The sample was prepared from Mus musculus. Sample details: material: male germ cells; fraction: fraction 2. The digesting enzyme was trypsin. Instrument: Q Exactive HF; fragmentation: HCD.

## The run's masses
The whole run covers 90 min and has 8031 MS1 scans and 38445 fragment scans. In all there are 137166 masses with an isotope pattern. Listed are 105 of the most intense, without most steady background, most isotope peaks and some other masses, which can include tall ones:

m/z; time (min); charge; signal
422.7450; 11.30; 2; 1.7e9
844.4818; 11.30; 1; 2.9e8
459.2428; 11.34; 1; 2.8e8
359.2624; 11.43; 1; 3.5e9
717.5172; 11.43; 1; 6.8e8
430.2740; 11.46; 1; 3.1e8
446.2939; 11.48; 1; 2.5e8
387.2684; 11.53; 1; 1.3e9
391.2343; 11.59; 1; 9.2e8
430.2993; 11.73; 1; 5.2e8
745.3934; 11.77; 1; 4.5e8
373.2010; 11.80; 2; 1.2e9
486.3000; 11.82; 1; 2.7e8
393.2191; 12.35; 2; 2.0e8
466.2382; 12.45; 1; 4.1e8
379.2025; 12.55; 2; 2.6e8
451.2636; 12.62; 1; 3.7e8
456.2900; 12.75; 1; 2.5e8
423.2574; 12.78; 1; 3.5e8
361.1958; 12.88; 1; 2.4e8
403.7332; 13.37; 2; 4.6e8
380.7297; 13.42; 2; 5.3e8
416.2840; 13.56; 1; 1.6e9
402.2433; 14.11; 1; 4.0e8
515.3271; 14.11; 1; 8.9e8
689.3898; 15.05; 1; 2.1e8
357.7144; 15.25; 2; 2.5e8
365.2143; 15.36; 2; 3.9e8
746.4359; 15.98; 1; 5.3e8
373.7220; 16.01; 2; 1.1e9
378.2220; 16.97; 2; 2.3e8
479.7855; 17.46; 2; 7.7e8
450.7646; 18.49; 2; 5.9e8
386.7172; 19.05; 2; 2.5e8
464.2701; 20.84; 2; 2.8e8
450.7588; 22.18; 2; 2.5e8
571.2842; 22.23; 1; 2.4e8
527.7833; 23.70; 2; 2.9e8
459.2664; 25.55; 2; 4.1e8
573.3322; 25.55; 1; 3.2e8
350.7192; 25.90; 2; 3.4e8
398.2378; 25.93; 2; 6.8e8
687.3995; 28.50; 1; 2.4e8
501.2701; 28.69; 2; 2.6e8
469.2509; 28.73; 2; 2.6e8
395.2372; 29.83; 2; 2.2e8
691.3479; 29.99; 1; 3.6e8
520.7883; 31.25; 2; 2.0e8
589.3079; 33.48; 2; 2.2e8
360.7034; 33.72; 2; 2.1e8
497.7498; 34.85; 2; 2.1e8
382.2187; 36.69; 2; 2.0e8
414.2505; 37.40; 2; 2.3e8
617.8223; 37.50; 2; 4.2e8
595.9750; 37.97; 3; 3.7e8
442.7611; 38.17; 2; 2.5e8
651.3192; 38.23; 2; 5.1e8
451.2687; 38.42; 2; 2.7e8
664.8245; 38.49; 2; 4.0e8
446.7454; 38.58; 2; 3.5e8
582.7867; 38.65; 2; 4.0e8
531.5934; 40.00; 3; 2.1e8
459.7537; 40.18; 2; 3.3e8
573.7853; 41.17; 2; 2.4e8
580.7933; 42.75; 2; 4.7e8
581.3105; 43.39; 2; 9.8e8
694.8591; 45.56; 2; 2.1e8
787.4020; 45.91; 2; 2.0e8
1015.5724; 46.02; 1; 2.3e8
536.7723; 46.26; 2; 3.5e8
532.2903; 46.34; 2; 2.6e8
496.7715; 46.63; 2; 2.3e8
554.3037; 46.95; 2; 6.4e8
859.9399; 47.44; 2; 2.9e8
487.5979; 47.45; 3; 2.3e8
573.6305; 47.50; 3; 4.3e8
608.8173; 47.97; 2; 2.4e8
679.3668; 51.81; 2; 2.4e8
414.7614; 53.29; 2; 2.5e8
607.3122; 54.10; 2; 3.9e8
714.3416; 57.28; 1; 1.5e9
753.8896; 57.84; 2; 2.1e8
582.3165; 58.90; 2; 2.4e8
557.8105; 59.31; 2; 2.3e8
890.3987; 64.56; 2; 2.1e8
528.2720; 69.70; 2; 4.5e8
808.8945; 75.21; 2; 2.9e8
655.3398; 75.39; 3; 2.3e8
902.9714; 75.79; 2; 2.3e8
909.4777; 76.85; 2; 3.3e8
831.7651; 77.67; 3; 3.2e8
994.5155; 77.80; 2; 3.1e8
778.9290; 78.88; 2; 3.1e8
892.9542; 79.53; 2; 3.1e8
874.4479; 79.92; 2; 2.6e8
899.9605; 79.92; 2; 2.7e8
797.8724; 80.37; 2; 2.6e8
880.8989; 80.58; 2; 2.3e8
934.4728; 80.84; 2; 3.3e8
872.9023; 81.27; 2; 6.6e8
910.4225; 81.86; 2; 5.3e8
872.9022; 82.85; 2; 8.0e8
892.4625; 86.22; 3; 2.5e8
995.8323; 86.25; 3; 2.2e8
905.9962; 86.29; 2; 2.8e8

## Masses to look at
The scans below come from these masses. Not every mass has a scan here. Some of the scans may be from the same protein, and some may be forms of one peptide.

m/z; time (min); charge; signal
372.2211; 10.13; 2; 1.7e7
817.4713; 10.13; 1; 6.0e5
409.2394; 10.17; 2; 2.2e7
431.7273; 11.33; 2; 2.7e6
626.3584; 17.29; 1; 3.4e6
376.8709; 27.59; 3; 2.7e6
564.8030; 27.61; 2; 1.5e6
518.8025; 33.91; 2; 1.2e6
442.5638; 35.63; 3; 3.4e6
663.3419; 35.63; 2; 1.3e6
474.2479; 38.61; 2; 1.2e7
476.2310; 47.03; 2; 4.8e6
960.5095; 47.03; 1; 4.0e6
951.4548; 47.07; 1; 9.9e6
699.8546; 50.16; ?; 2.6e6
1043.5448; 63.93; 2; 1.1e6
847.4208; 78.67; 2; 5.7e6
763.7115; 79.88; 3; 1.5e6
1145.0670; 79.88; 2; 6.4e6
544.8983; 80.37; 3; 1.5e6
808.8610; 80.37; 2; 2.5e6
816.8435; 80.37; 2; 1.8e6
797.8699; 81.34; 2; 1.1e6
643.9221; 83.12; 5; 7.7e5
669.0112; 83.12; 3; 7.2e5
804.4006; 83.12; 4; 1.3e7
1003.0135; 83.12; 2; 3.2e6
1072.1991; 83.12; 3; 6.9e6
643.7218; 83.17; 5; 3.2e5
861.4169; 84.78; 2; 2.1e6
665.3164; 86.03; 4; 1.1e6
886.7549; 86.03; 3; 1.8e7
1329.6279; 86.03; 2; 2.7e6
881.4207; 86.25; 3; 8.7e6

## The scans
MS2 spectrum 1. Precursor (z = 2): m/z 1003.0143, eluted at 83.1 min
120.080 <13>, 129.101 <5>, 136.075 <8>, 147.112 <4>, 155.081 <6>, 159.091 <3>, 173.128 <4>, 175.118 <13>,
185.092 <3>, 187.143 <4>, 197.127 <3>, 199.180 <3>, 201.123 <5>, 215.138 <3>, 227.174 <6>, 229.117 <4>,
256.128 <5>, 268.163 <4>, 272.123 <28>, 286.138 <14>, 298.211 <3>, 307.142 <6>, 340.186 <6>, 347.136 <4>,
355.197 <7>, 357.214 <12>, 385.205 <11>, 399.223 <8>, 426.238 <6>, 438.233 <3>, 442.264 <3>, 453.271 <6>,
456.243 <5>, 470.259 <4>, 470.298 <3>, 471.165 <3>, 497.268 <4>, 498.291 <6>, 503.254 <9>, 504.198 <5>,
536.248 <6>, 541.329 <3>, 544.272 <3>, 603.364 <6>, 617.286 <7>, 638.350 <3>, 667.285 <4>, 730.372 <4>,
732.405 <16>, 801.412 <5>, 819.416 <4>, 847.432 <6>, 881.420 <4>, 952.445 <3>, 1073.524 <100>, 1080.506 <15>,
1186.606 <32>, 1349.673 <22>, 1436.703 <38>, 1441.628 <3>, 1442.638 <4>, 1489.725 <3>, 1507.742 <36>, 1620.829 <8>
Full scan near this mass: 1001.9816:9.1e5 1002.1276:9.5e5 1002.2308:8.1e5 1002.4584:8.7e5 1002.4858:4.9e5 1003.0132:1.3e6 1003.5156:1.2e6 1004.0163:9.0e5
Proposed sequence: VGDLLASYIPEDEALMLR (prob. 99%)
Peak assignments: 129.10 a2, 136.08 imm. Y, 175.12 y1, 199.18 int(LL-28), 201.12 int(DL-28), 227.17 int(LL), 229.12 int(DL), 272.12 b3, 286.14 int(GDL), 298.21 int(LLA), 340.19 int(IPE), 357.21 a4, 385.21 b4, 399.22 int(GDLL), 470.30 a5, 498.29 b5, 603.36 y5, 638.35 b7-18, 732.41 y6, 801.41 b8-18, 819.42 b8, 847.43 y7, 1073.52 y9, 1186.61 y10, 1349.67 y11, 1436.70 y12, 1489.73 y13-18, 1507.74 y13, 1620.83 y14

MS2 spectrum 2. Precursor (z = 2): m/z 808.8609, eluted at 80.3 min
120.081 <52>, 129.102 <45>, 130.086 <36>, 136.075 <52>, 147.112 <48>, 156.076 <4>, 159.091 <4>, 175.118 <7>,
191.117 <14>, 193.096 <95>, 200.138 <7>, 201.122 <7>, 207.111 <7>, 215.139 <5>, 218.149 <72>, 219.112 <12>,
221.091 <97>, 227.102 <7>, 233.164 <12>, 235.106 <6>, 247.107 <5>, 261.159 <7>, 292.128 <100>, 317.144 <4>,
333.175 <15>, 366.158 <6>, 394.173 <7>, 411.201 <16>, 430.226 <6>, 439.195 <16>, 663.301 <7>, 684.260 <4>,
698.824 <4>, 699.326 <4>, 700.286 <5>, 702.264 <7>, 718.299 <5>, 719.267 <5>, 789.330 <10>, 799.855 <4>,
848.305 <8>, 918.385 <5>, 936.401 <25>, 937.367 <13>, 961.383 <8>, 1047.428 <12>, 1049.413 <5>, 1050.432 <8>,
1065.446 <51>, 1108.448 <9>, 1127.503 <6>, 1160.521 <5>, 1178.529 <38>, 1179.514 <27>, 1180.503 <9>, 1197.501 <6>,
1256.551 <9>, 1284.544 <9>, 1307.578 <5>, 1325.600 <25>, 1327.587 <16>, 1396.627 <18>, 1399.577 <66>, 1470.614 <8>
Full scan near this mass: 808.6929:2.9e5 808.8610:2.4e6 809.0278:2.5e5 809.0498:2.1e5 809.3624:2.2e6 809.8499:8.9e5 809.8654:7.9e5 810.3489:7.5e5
Proposed sequence: none found

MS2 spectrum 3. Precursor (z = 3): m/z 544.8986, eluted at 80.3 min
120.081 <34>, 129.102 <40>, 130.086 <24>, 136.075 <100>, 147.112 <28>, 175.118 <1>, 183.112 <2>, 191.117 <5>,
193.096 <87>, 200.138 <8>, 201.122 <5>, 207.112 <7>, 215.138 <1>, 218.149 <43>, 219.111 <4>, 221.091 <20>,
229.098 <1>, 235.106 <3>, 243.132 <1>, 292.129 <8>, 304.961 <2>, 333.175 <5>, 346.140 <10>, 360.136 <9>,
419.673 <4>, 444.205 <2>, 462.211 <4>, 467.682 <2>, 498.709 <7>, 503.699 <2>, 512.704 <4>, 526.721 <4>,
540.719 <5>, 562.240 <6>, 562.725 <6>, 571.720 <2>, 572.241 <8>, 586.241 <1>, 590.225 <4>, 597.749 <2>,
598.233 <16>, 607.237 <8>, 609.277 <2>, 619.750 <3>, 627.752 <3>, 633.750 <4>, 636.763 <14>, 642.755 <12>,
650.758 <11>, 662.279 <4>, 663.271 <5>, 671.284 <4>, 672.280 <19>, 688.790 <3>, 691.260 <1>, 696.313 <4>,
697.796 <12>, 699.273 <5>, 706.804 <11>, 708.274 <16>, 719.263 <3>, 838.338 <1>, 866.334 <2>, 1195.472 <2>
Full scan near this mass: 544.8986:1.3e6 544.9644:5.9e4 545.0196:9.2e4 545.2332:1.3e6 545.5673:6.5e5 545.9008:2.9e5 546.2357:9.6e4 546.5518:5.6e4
Proposed sequence: GYAFIEFASFEDAK plus a calcium ion in place of two protons (+37.947 Da), site not determined (prob. 90%)
Peak assignments: 120.08 imm. F, 129.10 y1-18, 130.09 y1-17, 136.08 imm. Y, 147.11 y1, 191.12 int(AF-28), 193.10 a2, 200.14 y2-18, 201.12 y2-17, 207.11 int(YA-28), 218.15 y2, 219.11 int(AF), 221.09 b2, 235.11 int(YA), 292.13 b3, 333.18 y3, 444.21 y4-18, 462.21 y4, 597.75 y10^2+, 609.28 y5, 662.28 y11-18^2+, 671.28 y11^2+, 696.31 y6, 697.80 y12-18^2+, 706.80 y12^2+, 719.26 b6, 838.34 a7, 866.33 b7

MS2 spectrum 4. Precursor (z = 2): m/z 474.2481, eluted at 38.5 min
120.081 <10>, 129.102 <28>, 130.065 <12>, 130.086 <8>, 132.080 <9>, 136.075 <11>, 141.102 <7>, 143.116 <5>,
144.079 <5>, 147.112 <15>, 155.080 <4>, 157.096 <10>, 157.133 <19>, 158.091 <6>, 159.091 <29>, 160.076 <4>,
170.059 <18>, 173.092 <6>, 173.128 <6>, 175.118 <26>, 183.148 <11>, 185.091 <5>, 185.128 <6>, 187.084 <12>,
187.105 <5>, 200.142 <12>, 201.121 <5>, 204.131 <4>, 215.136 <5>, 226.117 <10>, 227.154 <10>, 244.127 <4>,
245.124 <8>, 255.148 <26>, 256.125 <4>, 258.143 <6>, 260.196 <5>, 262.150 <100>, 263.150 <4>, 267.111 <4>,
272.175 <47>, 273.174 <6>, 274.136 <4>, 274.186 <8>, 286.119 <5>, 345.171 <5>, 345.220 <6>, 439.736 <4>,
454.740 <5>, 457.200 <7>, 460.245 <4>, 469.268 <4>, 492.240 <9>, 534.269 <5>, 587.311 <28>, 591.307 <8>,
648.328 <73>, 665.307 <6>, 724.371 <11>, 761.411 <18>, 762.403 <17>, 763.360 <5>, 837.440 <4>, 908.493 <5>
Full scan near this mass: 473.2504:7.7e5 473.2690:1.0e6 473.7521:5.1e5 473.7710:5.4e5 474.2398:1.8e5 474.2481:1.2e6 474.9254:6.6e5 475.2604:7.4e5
Proposed sequence: WIGVTESR (prob. 98%)
Peak assignments: 129.10 int(GV-28), 157.10 int(GV), 158.09 y1-17, 159.09 imm. W, 173.13 int(VT-28), 175.12 y1, 201.12 int(VT), 245.12 y2-17, 258.14 int(GVT), 262.15 y2, 272.18 a2, 492.24 y4, 591.31 y5, 648.33 y6, 761.41 y7

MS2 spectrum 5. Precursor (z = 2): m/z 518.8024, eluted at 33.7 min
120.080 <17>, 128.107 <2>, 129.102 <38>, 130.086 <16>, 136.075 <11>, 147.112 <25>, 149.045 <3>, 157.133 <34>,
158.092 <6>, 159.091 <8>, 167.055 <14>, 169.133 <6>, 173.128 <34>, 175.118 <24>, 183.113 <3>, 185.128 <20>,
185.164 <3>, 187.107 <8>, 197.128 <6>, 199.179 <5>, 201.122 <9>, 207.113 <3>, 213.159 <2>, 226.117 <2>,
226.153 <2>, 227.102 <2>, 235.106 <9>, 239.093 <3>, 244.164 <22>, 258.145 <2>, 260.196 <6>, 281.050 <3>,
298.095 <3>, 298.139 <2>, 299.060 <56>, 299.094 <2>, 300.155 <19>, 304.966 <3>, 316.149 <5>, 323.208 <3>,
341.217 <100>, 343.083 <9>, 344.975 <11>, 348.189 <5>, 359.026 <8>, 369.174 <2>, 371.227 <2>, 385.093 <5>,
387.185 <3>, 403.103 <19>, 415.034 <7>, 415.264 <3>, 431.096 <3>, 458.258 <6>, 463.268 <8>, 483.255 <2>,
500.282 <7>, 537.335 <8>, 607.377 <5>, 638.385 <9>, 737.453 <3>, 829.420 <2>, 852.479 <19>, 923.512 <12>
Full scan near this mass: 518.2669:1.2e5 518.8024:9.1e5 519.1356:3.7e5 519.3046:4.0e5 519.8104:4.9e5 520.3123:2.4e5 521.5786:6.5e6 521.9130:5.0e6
Proposed sequence: LADVTPVPPK (prob. 99%)
Peak assignments: 129.10 y1-18, 130.09 y1-17, 147.11 y1, 157.13 a2, 169.13 int(PV-28), 173.13 int(VT-28), 183.11 int(VT-18), 185.13 b2, 197.13 int(PV), 201.12 int(VT), 226.15 y2-18, 244.16 y2, 298.14 int(DVT-18), 300.16 b3, 316.15 int(DVT), 323.21 y3-18, 341.22 y3, 387.19 int(ADVT), 537.34 y5, 638.39 y6, 737.45 y7, 852.48 y8, 923.51 y9

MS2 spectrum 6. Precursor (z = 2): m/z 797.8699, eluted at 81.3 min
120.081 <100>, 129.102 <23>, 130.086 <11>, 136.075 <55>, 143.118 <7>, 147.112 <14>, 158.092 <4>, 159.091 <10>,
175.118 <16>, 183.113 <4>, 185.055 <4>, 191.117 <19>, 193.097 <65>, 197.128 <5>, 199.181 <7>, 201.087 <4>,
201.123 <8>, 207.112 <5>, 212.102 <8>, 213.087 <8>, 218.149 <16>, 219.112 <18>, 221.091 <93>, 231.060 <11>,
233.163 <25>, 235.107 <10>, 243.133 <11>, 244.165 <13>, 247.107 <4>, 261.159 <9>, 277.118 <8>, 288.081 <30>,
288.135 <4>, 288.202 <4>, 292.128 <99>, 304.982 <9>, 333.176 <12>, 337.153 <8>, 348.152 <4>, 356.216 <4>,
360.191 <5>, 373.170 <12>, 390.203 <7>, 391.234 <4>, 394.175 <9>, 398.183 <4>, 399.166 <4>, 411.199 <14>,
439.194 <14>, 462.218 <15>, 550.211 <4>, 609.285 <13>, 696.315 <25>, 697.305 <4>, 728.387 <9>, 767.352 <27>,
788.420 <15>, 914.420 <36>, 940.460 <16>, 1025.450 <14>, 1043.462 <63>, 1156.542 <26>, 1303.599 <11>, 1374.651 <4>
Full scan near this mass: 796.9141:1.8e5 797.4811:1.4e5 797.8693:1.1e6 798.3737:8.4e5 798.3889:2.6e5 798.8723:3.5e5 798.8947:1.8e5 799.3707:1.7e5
Relative to scan 3, this peptide measures about 37.95 Da lighter. Shared peaks include that scan's b2, b3, y1, y2, y3, y4, y5 and y6.
Proposed sequence: GYAFIEFASFEDAK (prob. 99%)
Peak assignments: 120.08 imm. F, 129.10 y1-18, 130.09 y1-17, 136.08 imm. Y, 147.11 y1, 191.12 int(AF-28), 193.10 a2, 201.12 y2-17, 207.11 int(YA-28), 218.15 y2, 219.11 int(AF), 221.09 b2, 233.16 int(FI-28), 235.11 int(YA), 243.13 int(IE), 261.16 int(FI), 277.12 int(EF), 292.13 b3, 333.18 y3, 348.15 int(EFA), 390.20 int(FIE), 411.20 a4, 439.19 b4, 462.22 y4, 609.29 y5, 696.32 y6, 767.35 y7, 914.42 y8, 1025.45 y9-18, 1043.46 y9, 1156.54 y10, 1374.65 y12

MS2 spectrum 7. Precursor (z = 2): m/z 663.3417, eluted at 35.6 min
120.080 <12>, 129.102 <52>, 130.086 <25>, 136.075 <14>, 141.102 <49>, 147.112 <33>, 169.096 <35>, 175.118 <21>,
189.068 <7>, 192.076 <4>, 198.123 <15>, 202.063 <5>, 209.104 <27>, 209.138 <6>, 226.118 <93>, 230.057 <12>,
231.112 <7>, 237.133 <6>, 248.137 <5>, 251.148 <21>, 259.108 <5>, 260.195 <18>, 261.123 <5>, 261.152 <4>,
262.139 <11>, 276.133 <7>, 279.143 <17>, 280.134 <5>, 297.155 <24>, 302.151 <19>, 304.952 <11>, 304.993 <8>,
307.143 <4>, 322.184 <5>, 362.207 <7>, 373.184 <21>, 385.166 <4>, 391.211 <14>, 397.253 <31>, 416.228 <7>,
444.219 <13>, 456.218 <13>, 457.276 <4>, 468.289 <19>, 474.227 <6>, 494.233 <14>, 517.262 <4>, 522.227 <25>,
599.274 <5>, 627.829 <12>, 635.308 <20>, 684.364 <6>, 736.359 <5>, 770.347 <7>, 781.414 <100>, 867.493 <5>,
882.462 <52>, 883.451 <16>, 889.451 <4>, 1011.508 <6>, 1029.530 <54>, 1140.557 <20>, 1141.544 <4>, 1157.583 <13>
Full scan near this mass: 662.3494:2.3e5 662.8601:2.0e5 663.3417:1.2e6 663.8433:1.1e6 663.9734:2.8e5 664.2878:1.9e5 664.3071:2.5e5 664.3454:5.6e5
Proposed sequence: APQFTPSEAHLK (prob. 99%)
Peak assignments: 120.08 imm. F, 129.10 y1-18, 130.09 y1-17, 141.10 a2, 147.11 y1, 169.10 b2, 198.12 int(PQ-28), 209.10 int(AH), 226.12 int(PQ), 248.14 int(QF-28), 251.15 int(HL), 260.20 y2, 276.13 int(QF), 279.14 b3-18, 297.16 b3, 322.18 int(AHL), 373.18 int(PQF), 391.21 y7^2+, 397.25 y3, 416.23 a4, 444.22 b4, 468.29 y4, 522.23 int(PSEAH), 627.83 y11^2+, 635.31 int(PSEAHL), 684.36 y6, 781.41 y7, 882.46 y8, 1029.53 y9, 1140.56 y10-17, 1157.58 y10

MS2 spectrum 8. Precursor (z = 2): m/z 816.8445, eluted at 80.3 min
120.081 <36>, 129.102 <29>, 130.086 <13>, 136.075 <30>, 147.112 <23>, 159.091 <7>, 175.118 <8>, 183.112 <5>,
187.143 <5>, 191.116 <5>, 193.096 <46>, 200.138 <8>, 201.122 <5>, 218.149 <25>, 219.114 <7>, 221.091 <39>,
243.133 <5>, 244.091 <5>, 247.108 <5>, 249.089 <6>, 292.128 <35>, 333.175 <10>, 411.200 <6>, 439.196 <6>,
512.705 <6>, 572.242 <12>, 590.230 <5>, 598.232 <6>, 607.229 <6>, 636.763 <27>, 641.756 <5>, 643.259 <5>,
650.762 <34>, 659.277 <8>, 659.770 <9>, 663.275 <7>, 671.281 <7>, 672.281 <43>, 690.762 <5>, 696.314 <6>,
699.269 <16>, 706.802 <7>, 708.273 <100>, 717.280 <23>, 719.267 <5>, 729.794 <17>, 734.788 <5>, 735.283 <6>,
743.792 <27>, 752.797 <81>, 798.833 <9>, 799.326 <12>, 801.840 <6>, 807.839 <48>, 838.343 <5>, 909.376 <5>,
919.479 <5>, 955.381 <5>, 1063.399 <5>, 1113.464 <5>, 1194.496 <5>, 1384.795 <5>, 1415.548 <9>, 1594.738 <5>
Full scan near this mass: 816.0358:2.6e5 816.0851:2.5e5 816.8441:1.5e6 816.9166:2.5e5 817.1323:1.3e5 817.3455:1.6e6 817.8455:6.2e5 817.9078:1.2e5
Same neutral mass as scan 3, at another charge and at about the same time. Recurring here: scan 3's b3, b6, y1, y2, y3, y6, y11^2+ and y12^2+.
Proposed sequence: GYAFIEFASFEDAK and a calcium ion in place of two protons (+37.947 Da), position not fixed by the fragments (prob. 90%)
Peak assignments: 120.08 imm. F, 129.10 y1-18, 130.09 y1-17, 136.08 imm. Y, 147.11 y1, 193.10 a2, 200.14 y2-18, 201.12 y2-17, 218.15 y2, 221.09 b2, 292.13 b3, 333.18 y3, 411.20 a4, 439.20 b4, 671.28 y11^2+, 696.31 y6, 706.80 y12^2+, 719.27 b6, 807.84 prec-18^2+, 1063.40 y9-18, 1194.50 y10, 1415.55 b12

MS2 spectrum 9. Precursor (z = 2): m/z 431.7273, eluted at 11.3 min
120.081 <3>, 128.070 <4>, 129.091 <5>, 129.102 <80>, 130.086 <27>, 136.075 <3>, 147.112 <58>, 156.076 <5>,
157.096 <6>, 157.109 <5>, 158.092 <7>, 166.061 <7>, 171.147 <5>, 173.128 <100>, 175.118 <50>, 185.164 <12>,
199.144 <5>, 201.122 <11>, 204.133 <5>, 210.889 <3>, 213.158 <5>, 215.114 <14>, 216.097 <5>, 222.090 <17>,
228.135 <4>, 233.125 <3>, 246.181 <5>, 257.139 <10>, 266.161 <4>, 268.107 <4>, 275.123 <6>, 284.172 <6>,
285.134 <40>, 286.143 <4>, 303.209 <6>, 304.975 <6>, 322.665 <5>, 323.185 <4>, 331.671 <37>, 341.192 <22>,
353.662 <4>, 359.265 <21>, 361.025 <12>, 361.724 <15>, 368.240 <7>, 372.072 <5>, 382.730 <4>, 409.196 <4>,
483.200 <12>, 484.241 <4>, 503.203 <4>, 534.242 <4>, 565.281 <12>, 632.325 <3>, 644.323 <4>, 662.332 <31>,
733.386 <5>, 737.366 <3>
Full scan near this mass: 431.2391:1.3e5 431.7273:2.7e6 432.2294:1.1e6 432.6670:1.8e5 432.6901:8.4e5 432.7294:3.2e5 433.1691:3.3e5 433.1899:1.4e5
Proposed sequence: SLPSHHGK (prob. 98%)
Peak assignments: 129.10 y1-18, 130.09 y1-17, 147.11 y1, 173.13 a2, 201.12 b2, 204.13 y2, 275.12 int(HH), 322.67 y6-18^2+, 331.67 y6^2+, 341.19 y3, 565.28 y5, 644.32 y6-18, 662.33 y6

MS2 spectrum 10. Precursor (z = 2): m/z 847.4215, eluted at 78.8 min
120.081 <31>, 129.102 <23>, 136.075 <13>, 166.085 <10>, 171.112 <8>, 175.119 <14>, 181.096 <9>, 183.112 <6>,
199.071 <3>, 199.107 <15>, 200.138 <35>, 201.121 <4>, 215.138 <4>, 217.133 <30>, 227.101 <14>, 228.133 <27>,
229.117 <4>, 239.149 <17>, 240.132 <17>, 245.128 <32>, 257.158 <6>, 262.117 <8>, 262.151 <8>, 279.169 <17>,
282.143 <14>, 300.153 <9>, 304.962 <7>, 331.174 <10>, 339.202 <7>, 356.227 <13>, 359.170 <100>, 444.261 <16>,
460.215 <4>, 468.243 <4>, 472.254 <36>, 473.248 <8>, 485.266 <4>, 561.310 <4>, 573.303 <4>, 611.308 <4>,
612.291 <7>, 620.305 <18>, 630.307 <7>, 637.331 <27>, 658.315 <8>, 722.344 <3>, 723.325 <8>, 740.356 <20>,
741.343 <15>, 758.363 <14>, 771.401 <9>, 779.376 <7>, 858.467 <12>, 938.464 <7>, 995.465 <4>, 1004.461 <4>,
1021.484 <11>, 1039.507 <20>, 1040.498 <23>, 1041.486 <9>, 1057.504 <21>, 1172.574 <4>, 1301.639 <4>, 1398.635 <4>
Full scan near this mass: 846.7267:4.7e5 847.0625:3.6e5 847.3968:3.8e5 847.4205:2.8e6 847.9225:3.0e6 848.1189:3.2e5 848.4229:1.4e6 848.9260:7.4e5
Proposed sequence: QKVEGSEPTTPFNLF (prob. 99%)
Peak assignments: 120.08 imm. F, 166.09 y1, 239.15 b2-18, 240.13 b2-17, 257.16 b2, 279.17 y2, 282.14 int(PTT-18), 300.15 int(PTT), 339.20 b3-17, 356.23 b3, 359.17 int(PFN), 460.22 int(TPFN), 468.24 b4-17, 472.25 int(PFNL), 485.27 b4, 611.31 b6-18, 612.29 b6-17, 620.31 y5-17, 637.33 y5, 658.32 int(PTTPFN), 740.36 b7-18, 741.34 b7-17, 758.36 b7, 938.46 b9-18, 1039.51 b10-18, 1057.50 b10, 1301.64 b12, 1398.64 b13-17

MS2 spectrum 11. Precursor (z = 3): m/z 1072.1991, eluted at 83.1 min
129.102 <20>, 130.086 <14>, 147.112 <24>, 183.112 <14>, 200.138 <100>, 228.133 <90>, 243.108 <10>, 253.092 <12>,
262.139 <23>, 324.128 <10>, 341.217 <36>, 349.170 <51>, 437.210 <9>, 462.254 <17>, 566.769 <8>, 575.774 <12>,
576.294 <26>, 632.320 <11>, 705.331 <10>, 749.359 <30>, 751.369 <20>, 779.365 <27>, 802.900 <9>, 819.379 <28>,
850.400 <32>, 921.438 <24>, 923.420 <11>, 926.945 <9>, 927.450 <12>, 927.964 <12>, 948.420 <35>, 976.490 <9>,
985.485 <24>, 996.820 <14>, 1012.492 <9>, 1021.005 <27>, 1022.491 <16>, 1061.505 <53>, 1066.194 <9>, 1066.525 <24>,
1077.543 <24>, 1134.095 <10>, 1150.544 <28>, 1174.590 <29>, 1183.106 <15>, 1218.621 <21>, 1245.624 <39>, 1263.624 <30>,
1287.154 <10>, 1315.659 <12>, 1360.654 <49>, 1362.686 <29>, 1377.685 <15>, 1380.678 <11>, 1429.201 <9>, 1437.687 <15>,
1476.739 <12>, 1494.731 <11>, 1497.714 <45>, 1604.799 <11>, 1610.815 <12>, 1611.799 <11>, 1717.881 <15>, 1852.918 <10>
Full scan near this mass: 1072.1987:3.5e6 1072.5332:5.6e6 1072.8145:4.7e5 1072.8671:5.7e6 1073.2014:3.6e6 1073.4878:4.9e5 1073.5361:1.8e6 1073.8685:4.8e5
Proposed sequence: NLIDEGHAATQLVNQLHDAIIENENLSDK (prob. 99%)
Peak assignments: 129.10 y1-18, 130.09 y1-17, 147.11 y1, 200.14 a2, 228.13 b2, 243.11 int(NQ), 253.09 int(HD), 262.14 y2, 324.13 int(EGH), 341.22 b3, 349.17 y3, 437.21 int(LHDA), 462.25 y4, 566.77 b11-18^2+, 575.77 b11^2+, 576.29 y5, 632.32 b12^2+, 705.33 y6, 749.36 y13^2+, 751.37 a7, 779.37 b7, 802.90 b15^2+, 819.38 y7, 850.40 b8, 921.44 b9, 926.95 y16^2+, 927.45 y16^2+ M+1, 927.96 b17^2+, 948.42 y8, 976.49 y17^2+, 985.49 b18^2+, 1012.49 b19-17^2+, 1021.01 b19^2+, 1022.49 b10, 1061.51 y9, 1066.19 prec-18^3+, 1066.53 prec-17^3+, 1077.54 b20^2+, 1134.10 b21^2+, 1150.54 b11, 1174.59 y10, 1183.11 y21^2+, 1218.62 y22^2+, 1245.62 y11, 1263.62 b12, 1287.15 y23^2+, 1315.66 y24^2+, 1360.65 y12, 1362.69 b13, 1437.69 y26^2+, 1476.74 b14, 1497.71 y13, 1604.80 b15, 1717.88 b16, 1852.92 y16

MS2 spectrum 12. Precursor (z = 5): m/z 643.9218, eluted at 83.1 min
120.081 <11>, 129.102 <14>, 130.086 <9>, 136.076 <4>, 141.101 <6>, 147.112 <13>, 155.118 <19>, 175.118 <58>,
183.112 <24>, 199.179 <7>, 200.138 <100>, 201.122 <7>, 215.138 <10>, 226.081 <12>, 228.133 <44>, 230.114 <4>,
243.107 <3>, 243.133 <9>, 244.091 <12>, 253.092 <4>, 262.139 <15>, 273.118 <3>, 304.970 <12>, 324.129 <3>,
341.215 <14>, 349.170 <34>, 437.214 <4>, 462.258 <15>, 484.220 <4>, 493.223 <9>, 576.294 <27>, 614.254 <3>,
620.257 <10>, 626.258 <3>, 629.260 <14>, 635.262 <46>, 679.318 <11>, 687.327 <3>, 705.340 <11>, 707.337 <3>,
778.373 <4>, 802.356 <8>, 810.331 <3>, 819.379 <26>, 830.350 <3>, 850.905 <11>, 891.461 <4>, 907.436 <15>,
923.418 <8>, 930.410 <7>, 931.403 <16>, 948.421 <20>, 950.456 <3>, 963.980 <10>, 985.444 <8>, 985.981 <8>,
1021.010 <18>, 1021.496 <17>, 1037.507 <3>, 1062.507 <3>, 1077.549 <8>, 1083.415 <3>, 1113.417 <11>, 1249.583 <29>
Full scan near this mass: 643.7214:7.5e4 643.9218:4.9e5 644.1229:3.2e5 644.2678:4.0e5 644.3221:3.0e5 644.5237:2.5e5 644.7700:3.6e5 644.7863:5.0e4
Proposed sequence: NLIDEGHAATQLVNQLHDAIIENENLSDK selected as M+1 (prob. 85%)
Peak assignments: 129.10 y1-18, 130.09 y1-17, 147.11 y1, 183.11 int(LS-18), 200.14 a2, 201.12 int(LS), 215.14 int(IE-28), 226.08 int(EN-18), 228.13 b2, 230.11 int(TQ), 243.11 int(NQ), 243.13 int(IE), 244.09 int(EN), 253.09 int(HD), 262.14 y2, 324.13 int(EGH), 341.22 b3, 349.17 y3, 437.21 int(LHDA), 462.26 y4, 576.29 y5, 687.33 y6-18, 705.34 y6, 802.36 y7-17, 819.38 y7, 930.41 y8-18, 931.40 y8-17, 948.42 y8, 1021.01 b19^2+, 1077.55 b20^2+

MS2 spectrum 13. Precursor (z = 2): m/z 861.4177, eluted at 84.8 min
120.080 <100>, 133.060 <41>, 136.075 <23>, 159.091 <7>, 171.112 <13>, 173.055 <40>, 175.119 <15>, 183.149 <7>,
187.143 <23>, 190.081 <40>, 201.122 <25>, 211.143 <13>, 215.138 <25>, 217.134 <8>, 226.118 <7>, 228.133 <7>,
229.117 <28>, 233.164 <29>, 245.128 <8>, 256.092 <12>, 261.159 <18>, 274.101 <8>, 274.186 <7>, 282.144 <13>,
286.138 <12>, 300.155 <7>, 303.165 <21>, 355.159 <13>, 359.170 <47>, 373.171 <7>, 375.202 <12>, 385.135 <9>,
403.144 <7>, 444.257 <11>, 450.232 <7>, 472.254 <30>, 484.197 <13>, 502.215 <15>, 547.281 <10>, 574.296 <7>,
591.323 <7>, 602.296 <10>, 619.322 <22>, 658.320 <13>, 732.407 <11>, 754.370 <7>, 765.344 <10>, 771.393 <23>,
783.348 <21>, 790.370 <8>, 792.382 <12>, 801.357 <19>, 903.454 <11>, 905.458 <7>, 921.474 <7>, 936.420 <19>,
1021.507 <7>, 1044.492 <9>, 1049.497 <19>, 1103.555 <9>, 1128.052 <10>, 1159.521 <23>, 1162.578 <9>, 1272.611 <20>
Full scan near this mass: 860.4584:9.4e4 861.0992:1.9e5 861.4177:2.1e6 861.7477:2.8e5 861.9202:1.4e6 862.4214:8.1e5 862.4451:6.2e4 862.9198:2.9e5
Proposed sequence: VEGSEPTTPFNLFIGN (prob. 99%)
Peak assignments: 120.08 imm. F, 133.06 y1, 171.11 int(IG), 173.06 y2-17, 190.08 y2, 201.12 a2, 217.13 int(PF-28), 228.13 int(NL), 229.12 b2, 233.16 int(LF-28), 245.13 int(PF), 256.09 int(EGS-18), 261.16 int(LF), 274.10 int(EGS), 282.14 int(PTT-18), 286.14 b3, 300.16 int(PTT), 303.17 y3, 355.16 b4-18, 359.17 int(PFN), 373.17 b4, 375.20 int(FNL), 403.14 int(EGSE), 450.23 y4, 472.25 int(PFNL), 484.20 b5-18, 502.22 b5, 619.32 int(PFNLF), 658.32 int(PTTPFN), 732.41 int(PFNLFI), 783.35 b8-18, 801.36 b8, 921.47 y8, 1159.52 b11, 1272.61 b12

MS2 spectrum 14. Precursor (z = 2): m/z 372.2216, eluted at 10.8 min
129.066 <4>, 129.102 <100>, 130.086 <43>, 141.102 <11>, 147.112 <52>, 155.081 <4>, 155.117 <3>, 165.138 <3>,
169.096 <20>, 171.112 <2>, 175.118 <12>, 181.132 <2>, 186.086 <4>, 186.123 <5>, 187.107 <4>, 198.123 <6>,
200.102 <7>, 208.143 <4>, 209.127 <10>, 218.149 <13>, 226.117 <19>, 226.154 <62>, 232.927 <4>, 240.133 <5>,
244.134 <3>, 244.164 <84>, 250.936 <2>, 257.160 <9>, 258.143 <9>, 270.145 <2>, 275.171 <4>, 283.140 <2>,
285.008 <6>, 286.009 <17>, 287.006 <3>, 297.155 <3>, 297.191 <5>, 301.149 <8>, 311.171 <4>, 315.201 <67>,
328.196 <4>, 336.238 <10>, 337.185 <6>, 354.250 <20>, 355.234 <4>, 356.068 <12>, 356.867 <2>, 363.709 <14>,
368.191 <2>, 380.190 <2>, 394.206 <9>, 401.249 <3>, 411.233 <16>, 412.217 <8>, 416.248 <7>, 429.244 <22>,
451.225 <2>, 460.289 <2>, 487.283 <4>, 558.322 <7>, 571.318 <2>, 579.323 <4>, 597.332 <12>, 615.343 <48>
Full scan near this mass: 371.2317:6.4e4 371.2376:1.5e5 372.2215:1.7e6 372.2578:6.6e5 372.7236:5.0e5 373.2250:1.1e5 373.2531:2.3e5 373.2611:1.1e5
Proposed sequence: KGAATPAK (prob. 99%)
Peak assignments: 129.07 int(GA), 129.10 y1-18, 130.09 y1-17, 147.11 y1, 169.10 b2-17, 186.12 b2, 200.10 int(GAA), 218.15 y2, 240.13 b3-17, 257.16 b3, 270.15 int(ATP), 297.19 y3-18, 301.15 int(GAAT), 311.17 b4-17, 315.20 y3, 328.20 b4, 363.71 prec-17^2+, 401.25 a5, 411.23 b5-18, 412.22 b5-17, 416.25 y4, 429.24 b5, 487.28 y5, 558.32 y6, 579.32 b7-18, 597.33 b7, 615.34 y7

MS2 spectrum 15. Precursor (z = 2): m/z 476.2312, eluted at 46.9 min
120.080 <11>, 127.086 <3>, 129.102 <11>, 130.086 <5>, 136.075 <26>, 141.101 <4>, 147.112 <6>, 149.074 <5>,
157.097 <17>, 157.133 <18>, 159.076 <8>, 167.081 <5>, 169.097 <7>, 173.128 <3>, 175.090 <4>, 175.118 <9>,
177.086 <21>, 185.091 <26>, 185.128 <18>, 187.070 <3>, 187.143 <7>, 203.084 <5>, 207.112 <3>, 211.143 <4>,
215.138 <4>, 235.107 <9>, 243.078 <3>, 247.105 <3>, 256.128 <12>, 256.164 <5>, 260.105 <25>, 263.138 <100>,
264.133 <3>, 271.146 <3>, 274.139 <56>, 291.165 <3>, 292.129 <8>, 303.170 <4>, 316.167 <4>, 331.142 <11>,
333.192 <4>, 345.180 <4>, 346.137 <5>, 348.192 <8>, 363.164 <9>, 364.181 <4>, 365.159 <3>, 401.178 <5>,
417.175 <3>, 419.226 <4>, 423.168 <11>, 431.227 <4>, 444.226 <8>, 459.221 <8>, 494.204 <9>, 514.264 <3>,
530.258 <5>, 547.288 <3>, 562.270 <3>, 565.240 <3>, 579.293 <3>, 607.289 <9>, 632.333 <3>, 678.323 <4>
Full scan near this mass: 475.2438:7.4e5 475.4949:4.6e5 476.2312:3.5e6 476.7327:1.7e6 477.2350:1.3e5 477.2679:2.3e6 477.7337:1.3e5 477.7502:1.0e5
Proposed sequence: LAMQYAPSA (prob. 99%)
Peak assignments: 136.08 imm. Y, 157.13 a2, 159.08 y2-18, 177.09 y2, 185.13 b2, 256.13 y3-18, 274.14 y3, 316.17 b3, 331.14 int(AMQ), 345.18 y4, 363.16 int(QYA), 423.17 int(MQY), 444.23 b4, 494.20 int(AMQY), 579.29 a5, 607.29 b5, 678.32 b6

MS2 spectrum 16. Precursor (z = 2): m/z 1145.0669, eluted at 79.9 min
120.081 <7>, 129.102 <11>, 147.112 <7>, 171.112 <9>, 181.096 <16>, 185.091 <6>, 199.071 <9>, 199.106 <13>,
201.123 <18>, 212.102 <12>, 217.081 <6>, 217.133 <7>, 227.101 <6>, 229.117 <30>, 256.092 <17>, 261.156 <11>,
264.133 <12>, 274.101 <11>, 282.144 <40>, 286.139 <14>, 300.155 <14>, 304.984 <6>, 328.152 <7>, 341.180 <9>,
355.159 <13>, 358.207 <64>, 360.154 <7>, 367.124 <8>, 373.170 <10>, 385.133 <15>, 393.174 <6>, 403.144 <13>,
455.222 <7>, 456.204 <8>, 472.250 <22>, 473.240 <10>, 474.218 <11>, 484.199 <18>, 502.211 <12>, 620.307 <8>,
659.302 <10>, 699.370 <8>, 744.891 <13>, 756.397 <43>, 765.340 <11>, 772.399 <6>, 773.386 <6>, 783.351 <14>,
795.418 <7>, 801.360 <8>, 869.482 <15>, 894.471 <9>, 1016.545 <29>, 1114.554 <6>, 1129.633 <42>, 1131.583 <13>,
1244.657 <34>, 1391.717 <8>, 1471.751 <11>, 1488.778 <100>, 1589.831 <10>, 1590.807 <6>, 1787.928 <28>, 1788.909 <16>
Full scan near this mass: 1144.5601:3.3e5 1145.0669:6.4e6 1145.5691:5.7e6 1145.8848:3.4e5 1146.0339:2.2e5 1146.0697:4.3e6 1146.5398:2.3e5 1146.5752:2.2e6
Against scan 13, the neutral mass is about 567.30 Da heavier. Shared peaks include scan 13's b2, b3, b4, b5 and b8. Shifted by that mass: scan 13's y8 to 1488.78 (y13 here).
Proposed sequence: VEGSEPTTPFN[Deamidated]LFIGNLNPNK (prob. 99%)
Peak assignments: 120.08 imm. F, 129.10 y1-18, 147.11 y1, 171.11 int(IG), 181.10 int(PT-18), 199.07 int(SE-18), 199.11 int(PT), 201.12 a2, 212.10 int(NP), 217.08 int(SE), 227.10 int(EP), 229.12 b2, 256.09 int(EGS-18), 261.16 y2, 274.10 int(EGS), 282.14 int(PTT-18), 286.14 b3, 300.16 int(PTT), 341.18 y3-17, 355.16 b4-18, 358.21 y3, 360.15 int(PFN[Deamidated]), 373.17 b4, 403.14 int(EGSE), 455.22 y4-17, 472.25 y4, 473.24 int(PFN[Deamidated]L), 474.22 a5, 484.20 b5-18, 502.21 b5, 620.31 int(PFN[Deamidated]LF), 659.30 int(PTTPFN[Deamidated]), 699.37 y6, 744.89 y13^2+, 756.40 y7, 783.35 b8-18, 795.42 y14^2+, 801.36 b8, 869.48 y8, 894.47 y16^2+, 1016.55 y9, 1129.63 y10, 1244.66 y11, 1391.72 y12, 1471.75 y13-17, 1488.78 y13, 1589.83 y14, 1787.93 y16

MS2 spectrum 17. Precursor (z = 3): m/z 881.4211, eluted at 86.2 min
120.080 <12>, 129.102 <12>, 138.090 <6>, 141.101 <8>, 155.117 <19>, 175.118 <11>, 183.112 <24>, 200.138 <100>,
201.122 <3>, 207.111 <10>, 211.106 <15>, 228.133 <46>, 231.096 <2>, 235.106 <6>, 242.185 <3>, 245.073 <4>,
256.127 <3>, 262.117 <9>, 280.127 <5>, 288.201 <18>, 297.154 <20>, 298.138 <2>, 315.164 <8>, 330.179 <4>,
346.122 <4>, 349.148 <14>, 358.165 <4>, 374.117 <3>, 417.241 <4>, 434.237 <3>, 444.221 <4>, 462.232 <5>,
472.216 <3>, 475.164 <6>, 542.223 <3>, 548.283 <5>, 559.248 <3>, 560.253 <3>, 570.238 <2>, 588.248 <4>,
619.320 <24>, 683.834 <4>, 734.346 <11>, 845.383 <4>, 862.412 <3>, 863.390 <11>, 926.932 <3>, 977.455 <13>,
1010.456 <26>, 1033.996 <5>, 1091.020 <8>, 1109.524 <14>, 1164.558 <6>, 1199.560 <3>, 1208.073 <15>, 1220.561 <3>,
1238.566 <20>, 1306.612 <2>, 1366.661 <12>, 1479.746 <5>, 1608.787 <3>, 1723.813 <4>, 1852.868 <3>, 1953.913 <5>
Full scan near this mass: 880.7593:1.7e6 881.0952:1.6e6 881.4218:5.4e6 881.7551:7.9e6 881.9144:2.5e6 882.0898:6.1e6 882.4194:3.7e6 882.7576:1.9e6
Proposed sequence: NLSFNITEDELKEVFEDAMEIR (prob. 99%)
Peak assignments: 120.08 imm. F, 175.12 y1, 183.11 int(LS-18), 200.14 a2, 201.12 int(LS), 207.11 int(SF-28), 211.11 b2-17, 228.13 b2, 231.10 int(TE), 235.11 int(SF), 242.19 int(LK), 262.12 int(FN), 288.20 y2, 297.15 b3-18, 298.14 b3-17, 315.16 b3, 346.12 int(TED), 349.15 int(SFN), 374.12 int(EDE), 417.24 y3, 434.24 a4, 444.22 b4-18, 462.23 b4, 475.16 int(TEDE), 548.28 y4, 559.25 b5-17, 619.32 y5, 683.83 y11^2+, 734.35 y6, 845.38 y7-18, 862.41 y14^2+, 863.39 y7, 926.93 y15^2+, 977.46 y16^2+, 1010.46 y8, 1034.00 y17^2+, 1091.02 y18^2+, 1109.52 y9, 1164.56 y19^2+, 1199.56 y20-17^2+, 1208.07 y20^2+, 1220.56 y10-18, 1238.57 y10, 1366.66 y11, 1479.75 y12, 1608.79 y13, 1723.81 y14, 1852.87 y15, 1953.91 y16

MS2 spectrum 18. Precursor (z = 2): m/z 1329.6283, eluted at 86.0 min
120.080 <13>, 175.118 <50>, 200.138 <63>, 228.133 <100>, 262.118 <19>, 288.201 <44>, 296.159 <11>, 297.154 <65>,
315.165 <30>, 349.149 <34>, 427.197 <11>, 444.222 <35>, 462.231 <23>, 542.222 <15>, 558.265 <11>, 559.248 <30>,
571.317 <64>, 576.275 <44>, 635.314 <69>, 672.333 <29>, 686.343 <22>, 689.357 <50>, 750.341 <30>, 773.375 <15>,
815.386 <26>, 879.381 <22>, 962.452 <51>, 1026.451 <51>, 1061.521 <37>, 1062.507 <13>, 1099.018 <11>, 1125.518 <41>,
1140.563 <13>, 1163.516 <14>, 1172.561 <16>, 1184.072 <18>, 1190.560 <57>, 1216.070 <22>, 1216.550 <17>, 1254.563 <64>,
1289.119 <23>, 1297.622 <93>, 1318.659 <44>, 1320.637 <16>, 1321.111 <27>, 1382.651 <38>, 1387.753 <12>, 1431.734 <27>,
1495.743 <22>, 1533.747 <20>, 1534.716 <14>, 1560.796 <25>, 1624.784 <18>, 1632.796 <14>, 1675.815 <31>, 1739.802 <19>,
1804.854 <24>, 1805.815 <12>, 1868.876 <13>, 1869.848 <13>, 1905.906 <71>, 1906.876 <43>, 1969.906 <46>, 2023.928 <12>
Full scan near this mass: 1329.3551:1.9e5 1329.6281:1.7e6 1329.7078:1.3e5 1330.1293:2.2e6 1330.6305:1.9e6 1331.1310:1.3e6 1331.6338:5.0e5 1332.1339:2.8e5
Compared with scan 17, the neutral mass is about 16.00 Da heavier. Recurring here: that scan's b2, b3, b4, y1 and y2. Shifted by that mass: that scan's y5 to 635.31, y6 to 750.34, y7 to 879.38, y8 to 1026.45, y9 to 1125.52.
Proposed sequence: NLSFNITEDELKEVFEDAM[Oxidation]EIR (prob. 99%)
Peak assignments: 120.08 imm. F, 175.12 y1, 200.14 a2, 228.13 b2, 262.12 int(FN), 288.20 y2, 297.15 b3-18, 315.17 b3, 349.15 int(SFN), 444.22 b4-18, 462.23 b4, 558.27 b5-18, 559.25 b5-17, 571.32 y5-64, 576.28 b5, 635.31 y5, 672.33 b6-17, 686.34 y6-64, 689.36 b6, 750.34 y6, 773.38 b7-17, 815.39 y7-64, 879.38 y7, 962.45 y8-64, 1026.45 y8, 1061.52 y9-64, 1099.02 y18^2+, 1125.52 y9, 1163.52 b10, 1172.56 y19^2+, 1184.07 y20-64^2+, 1190.56 y10-64, 1216.07 y20^2+, 1254.56 y10, 1297.62 prec-64^2+, 1318.66 y11-64, 1320.64 prec-18^2+, 1321.11 prec-17^2+, 1382.65 y11, 1431.73 y12-64, 1495.74 y12, 1533.75 b13, 1624.78 y13, 1632.80 b14, 1675.82 y14-64, 1739.80 y14, 1804.85 y15-64, 1868.88 y15, 1905.91 y16-64, 1969.91 y16, 2023.93 b17

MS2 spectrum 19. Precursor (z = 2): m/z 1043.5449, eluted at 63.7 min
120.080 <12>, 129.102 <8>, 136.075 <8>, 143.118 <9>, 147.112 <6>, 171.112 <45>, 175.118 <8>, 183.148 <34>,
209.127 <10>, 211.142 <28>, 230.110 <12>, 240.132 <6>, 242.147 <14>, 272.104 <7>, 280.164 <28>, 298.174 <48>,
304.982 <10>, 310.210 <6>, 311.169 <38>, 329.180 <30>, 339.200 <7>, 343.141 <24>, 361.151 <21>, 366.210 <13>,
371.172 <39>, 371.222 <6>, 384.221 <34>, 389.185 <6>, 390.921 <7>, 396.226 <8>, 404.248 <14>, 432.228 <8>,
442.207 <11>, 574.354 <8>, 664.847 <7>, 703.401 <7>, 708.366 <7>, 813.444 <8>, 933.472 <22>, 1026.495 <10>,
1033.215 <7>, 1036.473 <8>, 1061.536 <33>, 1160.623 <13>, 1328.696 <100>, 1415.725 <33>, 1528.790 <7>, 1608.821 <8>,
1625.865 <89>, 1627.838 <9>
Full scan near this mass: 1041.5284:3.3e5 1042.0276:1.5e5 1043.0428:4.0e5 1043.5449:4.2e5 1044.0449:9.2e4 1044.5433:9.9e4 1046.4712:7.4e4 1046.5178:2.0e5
Proposed sequence: VAASMPLSPAVQTEEAVGTVK selected as M+1 (prob. 99%)
Peak assignments: 129.10 y1-18, 143.12 a2, 147.11 y1, 171.11 b2, 183.15 int(PL-28), 211.14 int(PL), 230.11 int(QT), 242.15 b3, 280.16 int(PLS-18), 298.17 int(PLS), 311.17 b4-18, 329.18 b4, 361.15 int(AASM), 404.25 y4, 442.21 b5-18, 574.35 y6, 664.85 y13^2+, 703.40 y7, 708.37 y14^2+, 813.44 y16^2+, 933.47 y9, 1061.54 y10, 1160.62 y11, 1328.70 y13, 1415.73 y14, 1528.79 y15, 1608.82 y16-17, 1625.87 y16

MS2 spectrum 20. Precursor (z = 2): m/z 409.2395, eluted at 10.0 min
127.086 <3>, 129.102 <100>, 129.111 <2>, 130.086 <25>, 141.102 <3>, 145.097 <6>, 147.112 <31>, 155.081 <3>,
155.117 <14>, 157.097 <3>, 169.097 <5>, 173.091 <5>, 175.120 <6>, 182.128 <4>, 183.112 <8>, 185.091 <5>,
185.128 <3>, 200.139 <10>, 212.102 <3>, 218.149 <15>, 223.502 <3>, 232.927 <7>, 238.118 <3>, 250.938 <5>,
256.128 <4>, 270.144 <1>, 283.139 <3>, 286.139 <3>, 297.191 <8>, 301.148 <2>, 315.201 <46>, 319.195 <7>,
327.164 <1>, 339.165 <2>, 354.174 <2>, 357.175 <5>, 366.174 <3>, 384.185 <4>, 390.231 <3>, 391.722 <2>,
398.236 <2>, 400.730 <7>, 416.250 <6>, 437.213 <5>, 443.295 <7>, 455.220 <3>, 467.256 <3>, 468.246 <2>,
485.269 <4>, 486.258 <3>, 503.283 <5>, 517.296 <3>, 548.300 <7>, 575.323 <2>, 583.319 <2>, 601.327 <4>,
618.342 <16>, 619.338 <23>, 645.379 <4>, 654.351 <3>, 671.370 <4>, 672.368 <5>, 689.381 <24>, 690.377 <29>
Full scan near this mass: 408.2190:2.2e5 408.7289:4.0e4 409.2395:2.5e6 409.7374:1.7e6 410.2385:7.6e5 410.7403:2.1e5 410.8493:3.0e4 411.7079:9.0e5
Proposed sequence: KATTTPAK (prob. 99%)
Peak assignments: 129.10 y1-18, 130.09 y1-17, 141.10 int(PA-28), 145.10 int(AT-28), 147.11 y1, 155.08 int(AT-18), 169.10 int(PA), 173.09 int(AT), 182.13 b2-18, 183.11 b2-17, 200.14 b2, 218.15 y2, 270.14 int(TPA), 297.19 y3-18, 315.20 y3, 398.24 y4-18, 400.73 prec-17^2+, 416.25 y4, 485.27 b5-18, 486.26 b5-17, 503.28 b5, 517.30 y5, 618.34 y6, 671.37 b7, 689.38 y7
Apparently also in the isolation window: KAAGTATAK, charge 2, m/z 409.74; its peaks: 319.20 y3, 390.23 y4, 548.30 y6, 601.33 b7, 619.34 y7, 672.37 b8, 690.38 y8

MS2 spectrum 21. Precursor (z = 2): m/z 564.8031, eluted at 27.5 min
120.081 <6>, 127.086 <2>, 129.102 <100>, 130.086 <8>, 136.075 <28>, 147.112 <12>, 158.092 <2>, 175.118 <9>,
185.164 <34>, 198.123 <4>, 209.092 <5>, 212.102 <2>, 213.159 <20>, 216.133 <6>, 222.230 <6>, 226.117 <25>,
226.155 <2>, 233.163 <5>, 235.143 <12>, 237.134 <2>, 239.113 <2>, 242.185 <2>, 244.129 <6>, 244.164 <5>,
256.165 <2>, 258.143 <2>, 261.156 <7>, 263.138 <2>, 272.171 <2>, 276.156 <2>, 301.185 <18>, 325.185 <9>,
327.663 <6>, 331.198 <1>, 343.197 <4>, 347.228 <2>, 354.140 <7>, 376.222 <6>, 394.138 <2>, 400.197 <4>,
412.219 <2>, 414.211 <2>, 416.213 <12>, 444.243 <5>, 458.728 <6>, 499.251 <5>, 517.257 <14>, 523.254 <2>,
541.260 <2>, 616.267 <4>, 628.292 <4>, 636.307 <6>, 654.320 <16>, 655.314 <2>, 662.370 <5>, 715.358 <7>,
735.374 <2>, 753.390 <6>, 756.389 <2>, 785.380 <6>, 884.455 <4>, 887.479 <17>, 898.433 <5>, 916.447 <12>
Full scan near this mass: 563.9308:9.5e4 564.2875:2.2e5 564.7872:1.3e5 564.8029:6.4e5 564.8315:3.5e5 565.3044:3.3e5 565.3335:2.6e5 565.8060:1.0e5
Proposed sequence: LVYVHTN[Deamidated]GPK (prob. 99%)
Peak assignments: 129.10 y1-18, 130.09 y1-17, 136.08 imm. Y, 147.11 y1, 185.16 a2, 213.16 b2, 226.16 y2-18, 235.14 int(VY-28), 237.13 int(VH), 239.11 int(HT), 244.16 y2, 263.14 int(VY), 301.19 y3, 327.66 y6^2+, 354.14 int(HTN[Deamidated]), 376.22 b3, 400.20 int(YVH), 416.21 y4, 458.73 y8^2+, 499.25 y5-18, 517.26 y5, 636.31 y6-18, 654.32 y6, 735.37 y7-18, 753.39 y7, 898.43 y8-18, 916.45 y8

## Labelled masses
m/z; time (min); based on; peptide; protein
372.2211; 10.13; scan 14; KGAATPAK; Ncl
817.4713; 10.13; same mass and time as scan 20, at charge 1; KATTTPAK; Ncl
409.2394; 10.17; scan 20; KATTTPAK; Ncl
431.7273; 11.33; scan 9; SLPSHHGK; Kmt2b
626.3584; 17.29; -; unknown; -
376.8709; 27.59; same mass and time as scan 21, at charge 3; LVYVHTN[Deamidated]GPK; Dhx30
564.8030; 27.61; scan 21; LVYVHTN[Deamidated]GPK; Dhx30
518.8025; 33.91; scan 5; LADVTPVPPK; Kmt2b
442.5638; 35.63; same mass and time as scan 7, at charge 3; APQFTPSEAHLK; Kmt2b
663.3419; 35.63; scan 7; APQFTPSEAHLK; Kmt2b
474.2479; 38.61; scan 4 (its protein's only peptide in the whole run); WIGVTESR; Rhox8 (rests on one peptide)
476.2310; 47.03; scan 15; LAMQYAPSA; Cope
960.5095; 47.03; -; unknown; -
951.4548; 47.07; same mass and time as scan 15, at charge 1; LAMQYAPSA; Cope
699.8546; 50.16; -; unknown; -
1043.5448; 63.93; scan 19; VAASMPLSPAVQTEEAVGTVK selected as M+1; Kmt2b
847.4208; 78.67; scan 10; QKVEGSEPTTPFNLF; Ncl
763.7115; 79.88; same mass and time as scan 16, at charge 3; VEGSEPTTPFN[Deamidated]LFIGNLNPNK; Ncl
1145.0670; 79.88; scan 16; VEGSEPTTPFN[Deamidated]LFIGNLNPNK; Ncl
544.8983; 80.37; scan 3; GYAFIEFASFEDAK plus a calcium ion in place of two protons (+37.947 Da), site not determined; Ncl
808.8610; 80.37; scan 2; unknown; -
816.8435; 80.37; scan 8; GYAFIEFASFEDAK + a calcium ion in place of two protons (+37.947 Da) (site open); Ncl
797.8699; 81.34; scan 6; GYAFIEFASFEDAK; Ncl
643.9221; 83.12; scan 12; NLIDEGHAATQLVNQLHDAIIENENLSDK selected as M+1; Rfc4
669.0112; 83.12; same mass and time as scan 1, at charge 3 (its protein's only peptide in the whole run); VGDLLASYIPEDEALMLR; Scnm1 (rests on one peptide)
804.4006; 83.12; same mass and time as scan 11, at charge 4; NLIDEGHAATQLVNQLHDAIIENENLSDK; Rfc4
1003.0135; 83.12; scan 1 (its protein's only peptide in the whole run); VGDLLASYIPEDEALMLR; Scnm1 (rests on one peptide)
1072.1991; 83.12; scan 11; NLIDEGHAATQLVNQLHDAIIENENLSDK; Rfc4
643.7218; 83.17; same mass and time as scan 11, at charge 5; NLIDEGHAATQLVNQLHDAIIENENLSDK; Rfc4
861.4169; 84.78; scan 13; VEGSEPTTPFNLFIGN; Ncl
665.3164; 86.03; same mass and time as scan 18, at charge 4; NLSFNITEDELKEVFEDAM[Oxidation]EIR; Ncl
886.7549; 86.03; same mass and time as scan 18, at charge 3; NLSFNITEDELKEVFEDAM[Oxidation]EIR; Ncl
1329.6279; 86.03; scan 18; NLSFNITEDELKEVFEDAM[Oxidation]EIR; Ncl
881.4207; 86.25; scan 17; NLSFNITEDELKEVFEDAMEIR; Ncl

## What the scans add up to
- Scans 3, 6, 8, 10, 13, 14, 16, 17, 18 and 20: 7 peptides of Nucleolin (Ncl, P09405). These scans cover residues 55-62, 125-132, 298-320, 401-422 and 525-538 of its 707 residues.
- Scans 5, 7, 9 and 19: 4 peptides of Histone-lysine N-methyltransferase 2B (Kmt2b, O08550). These scans cover residues 165-174, 656-667, 819-839 and 957-964 of its 2713 residues.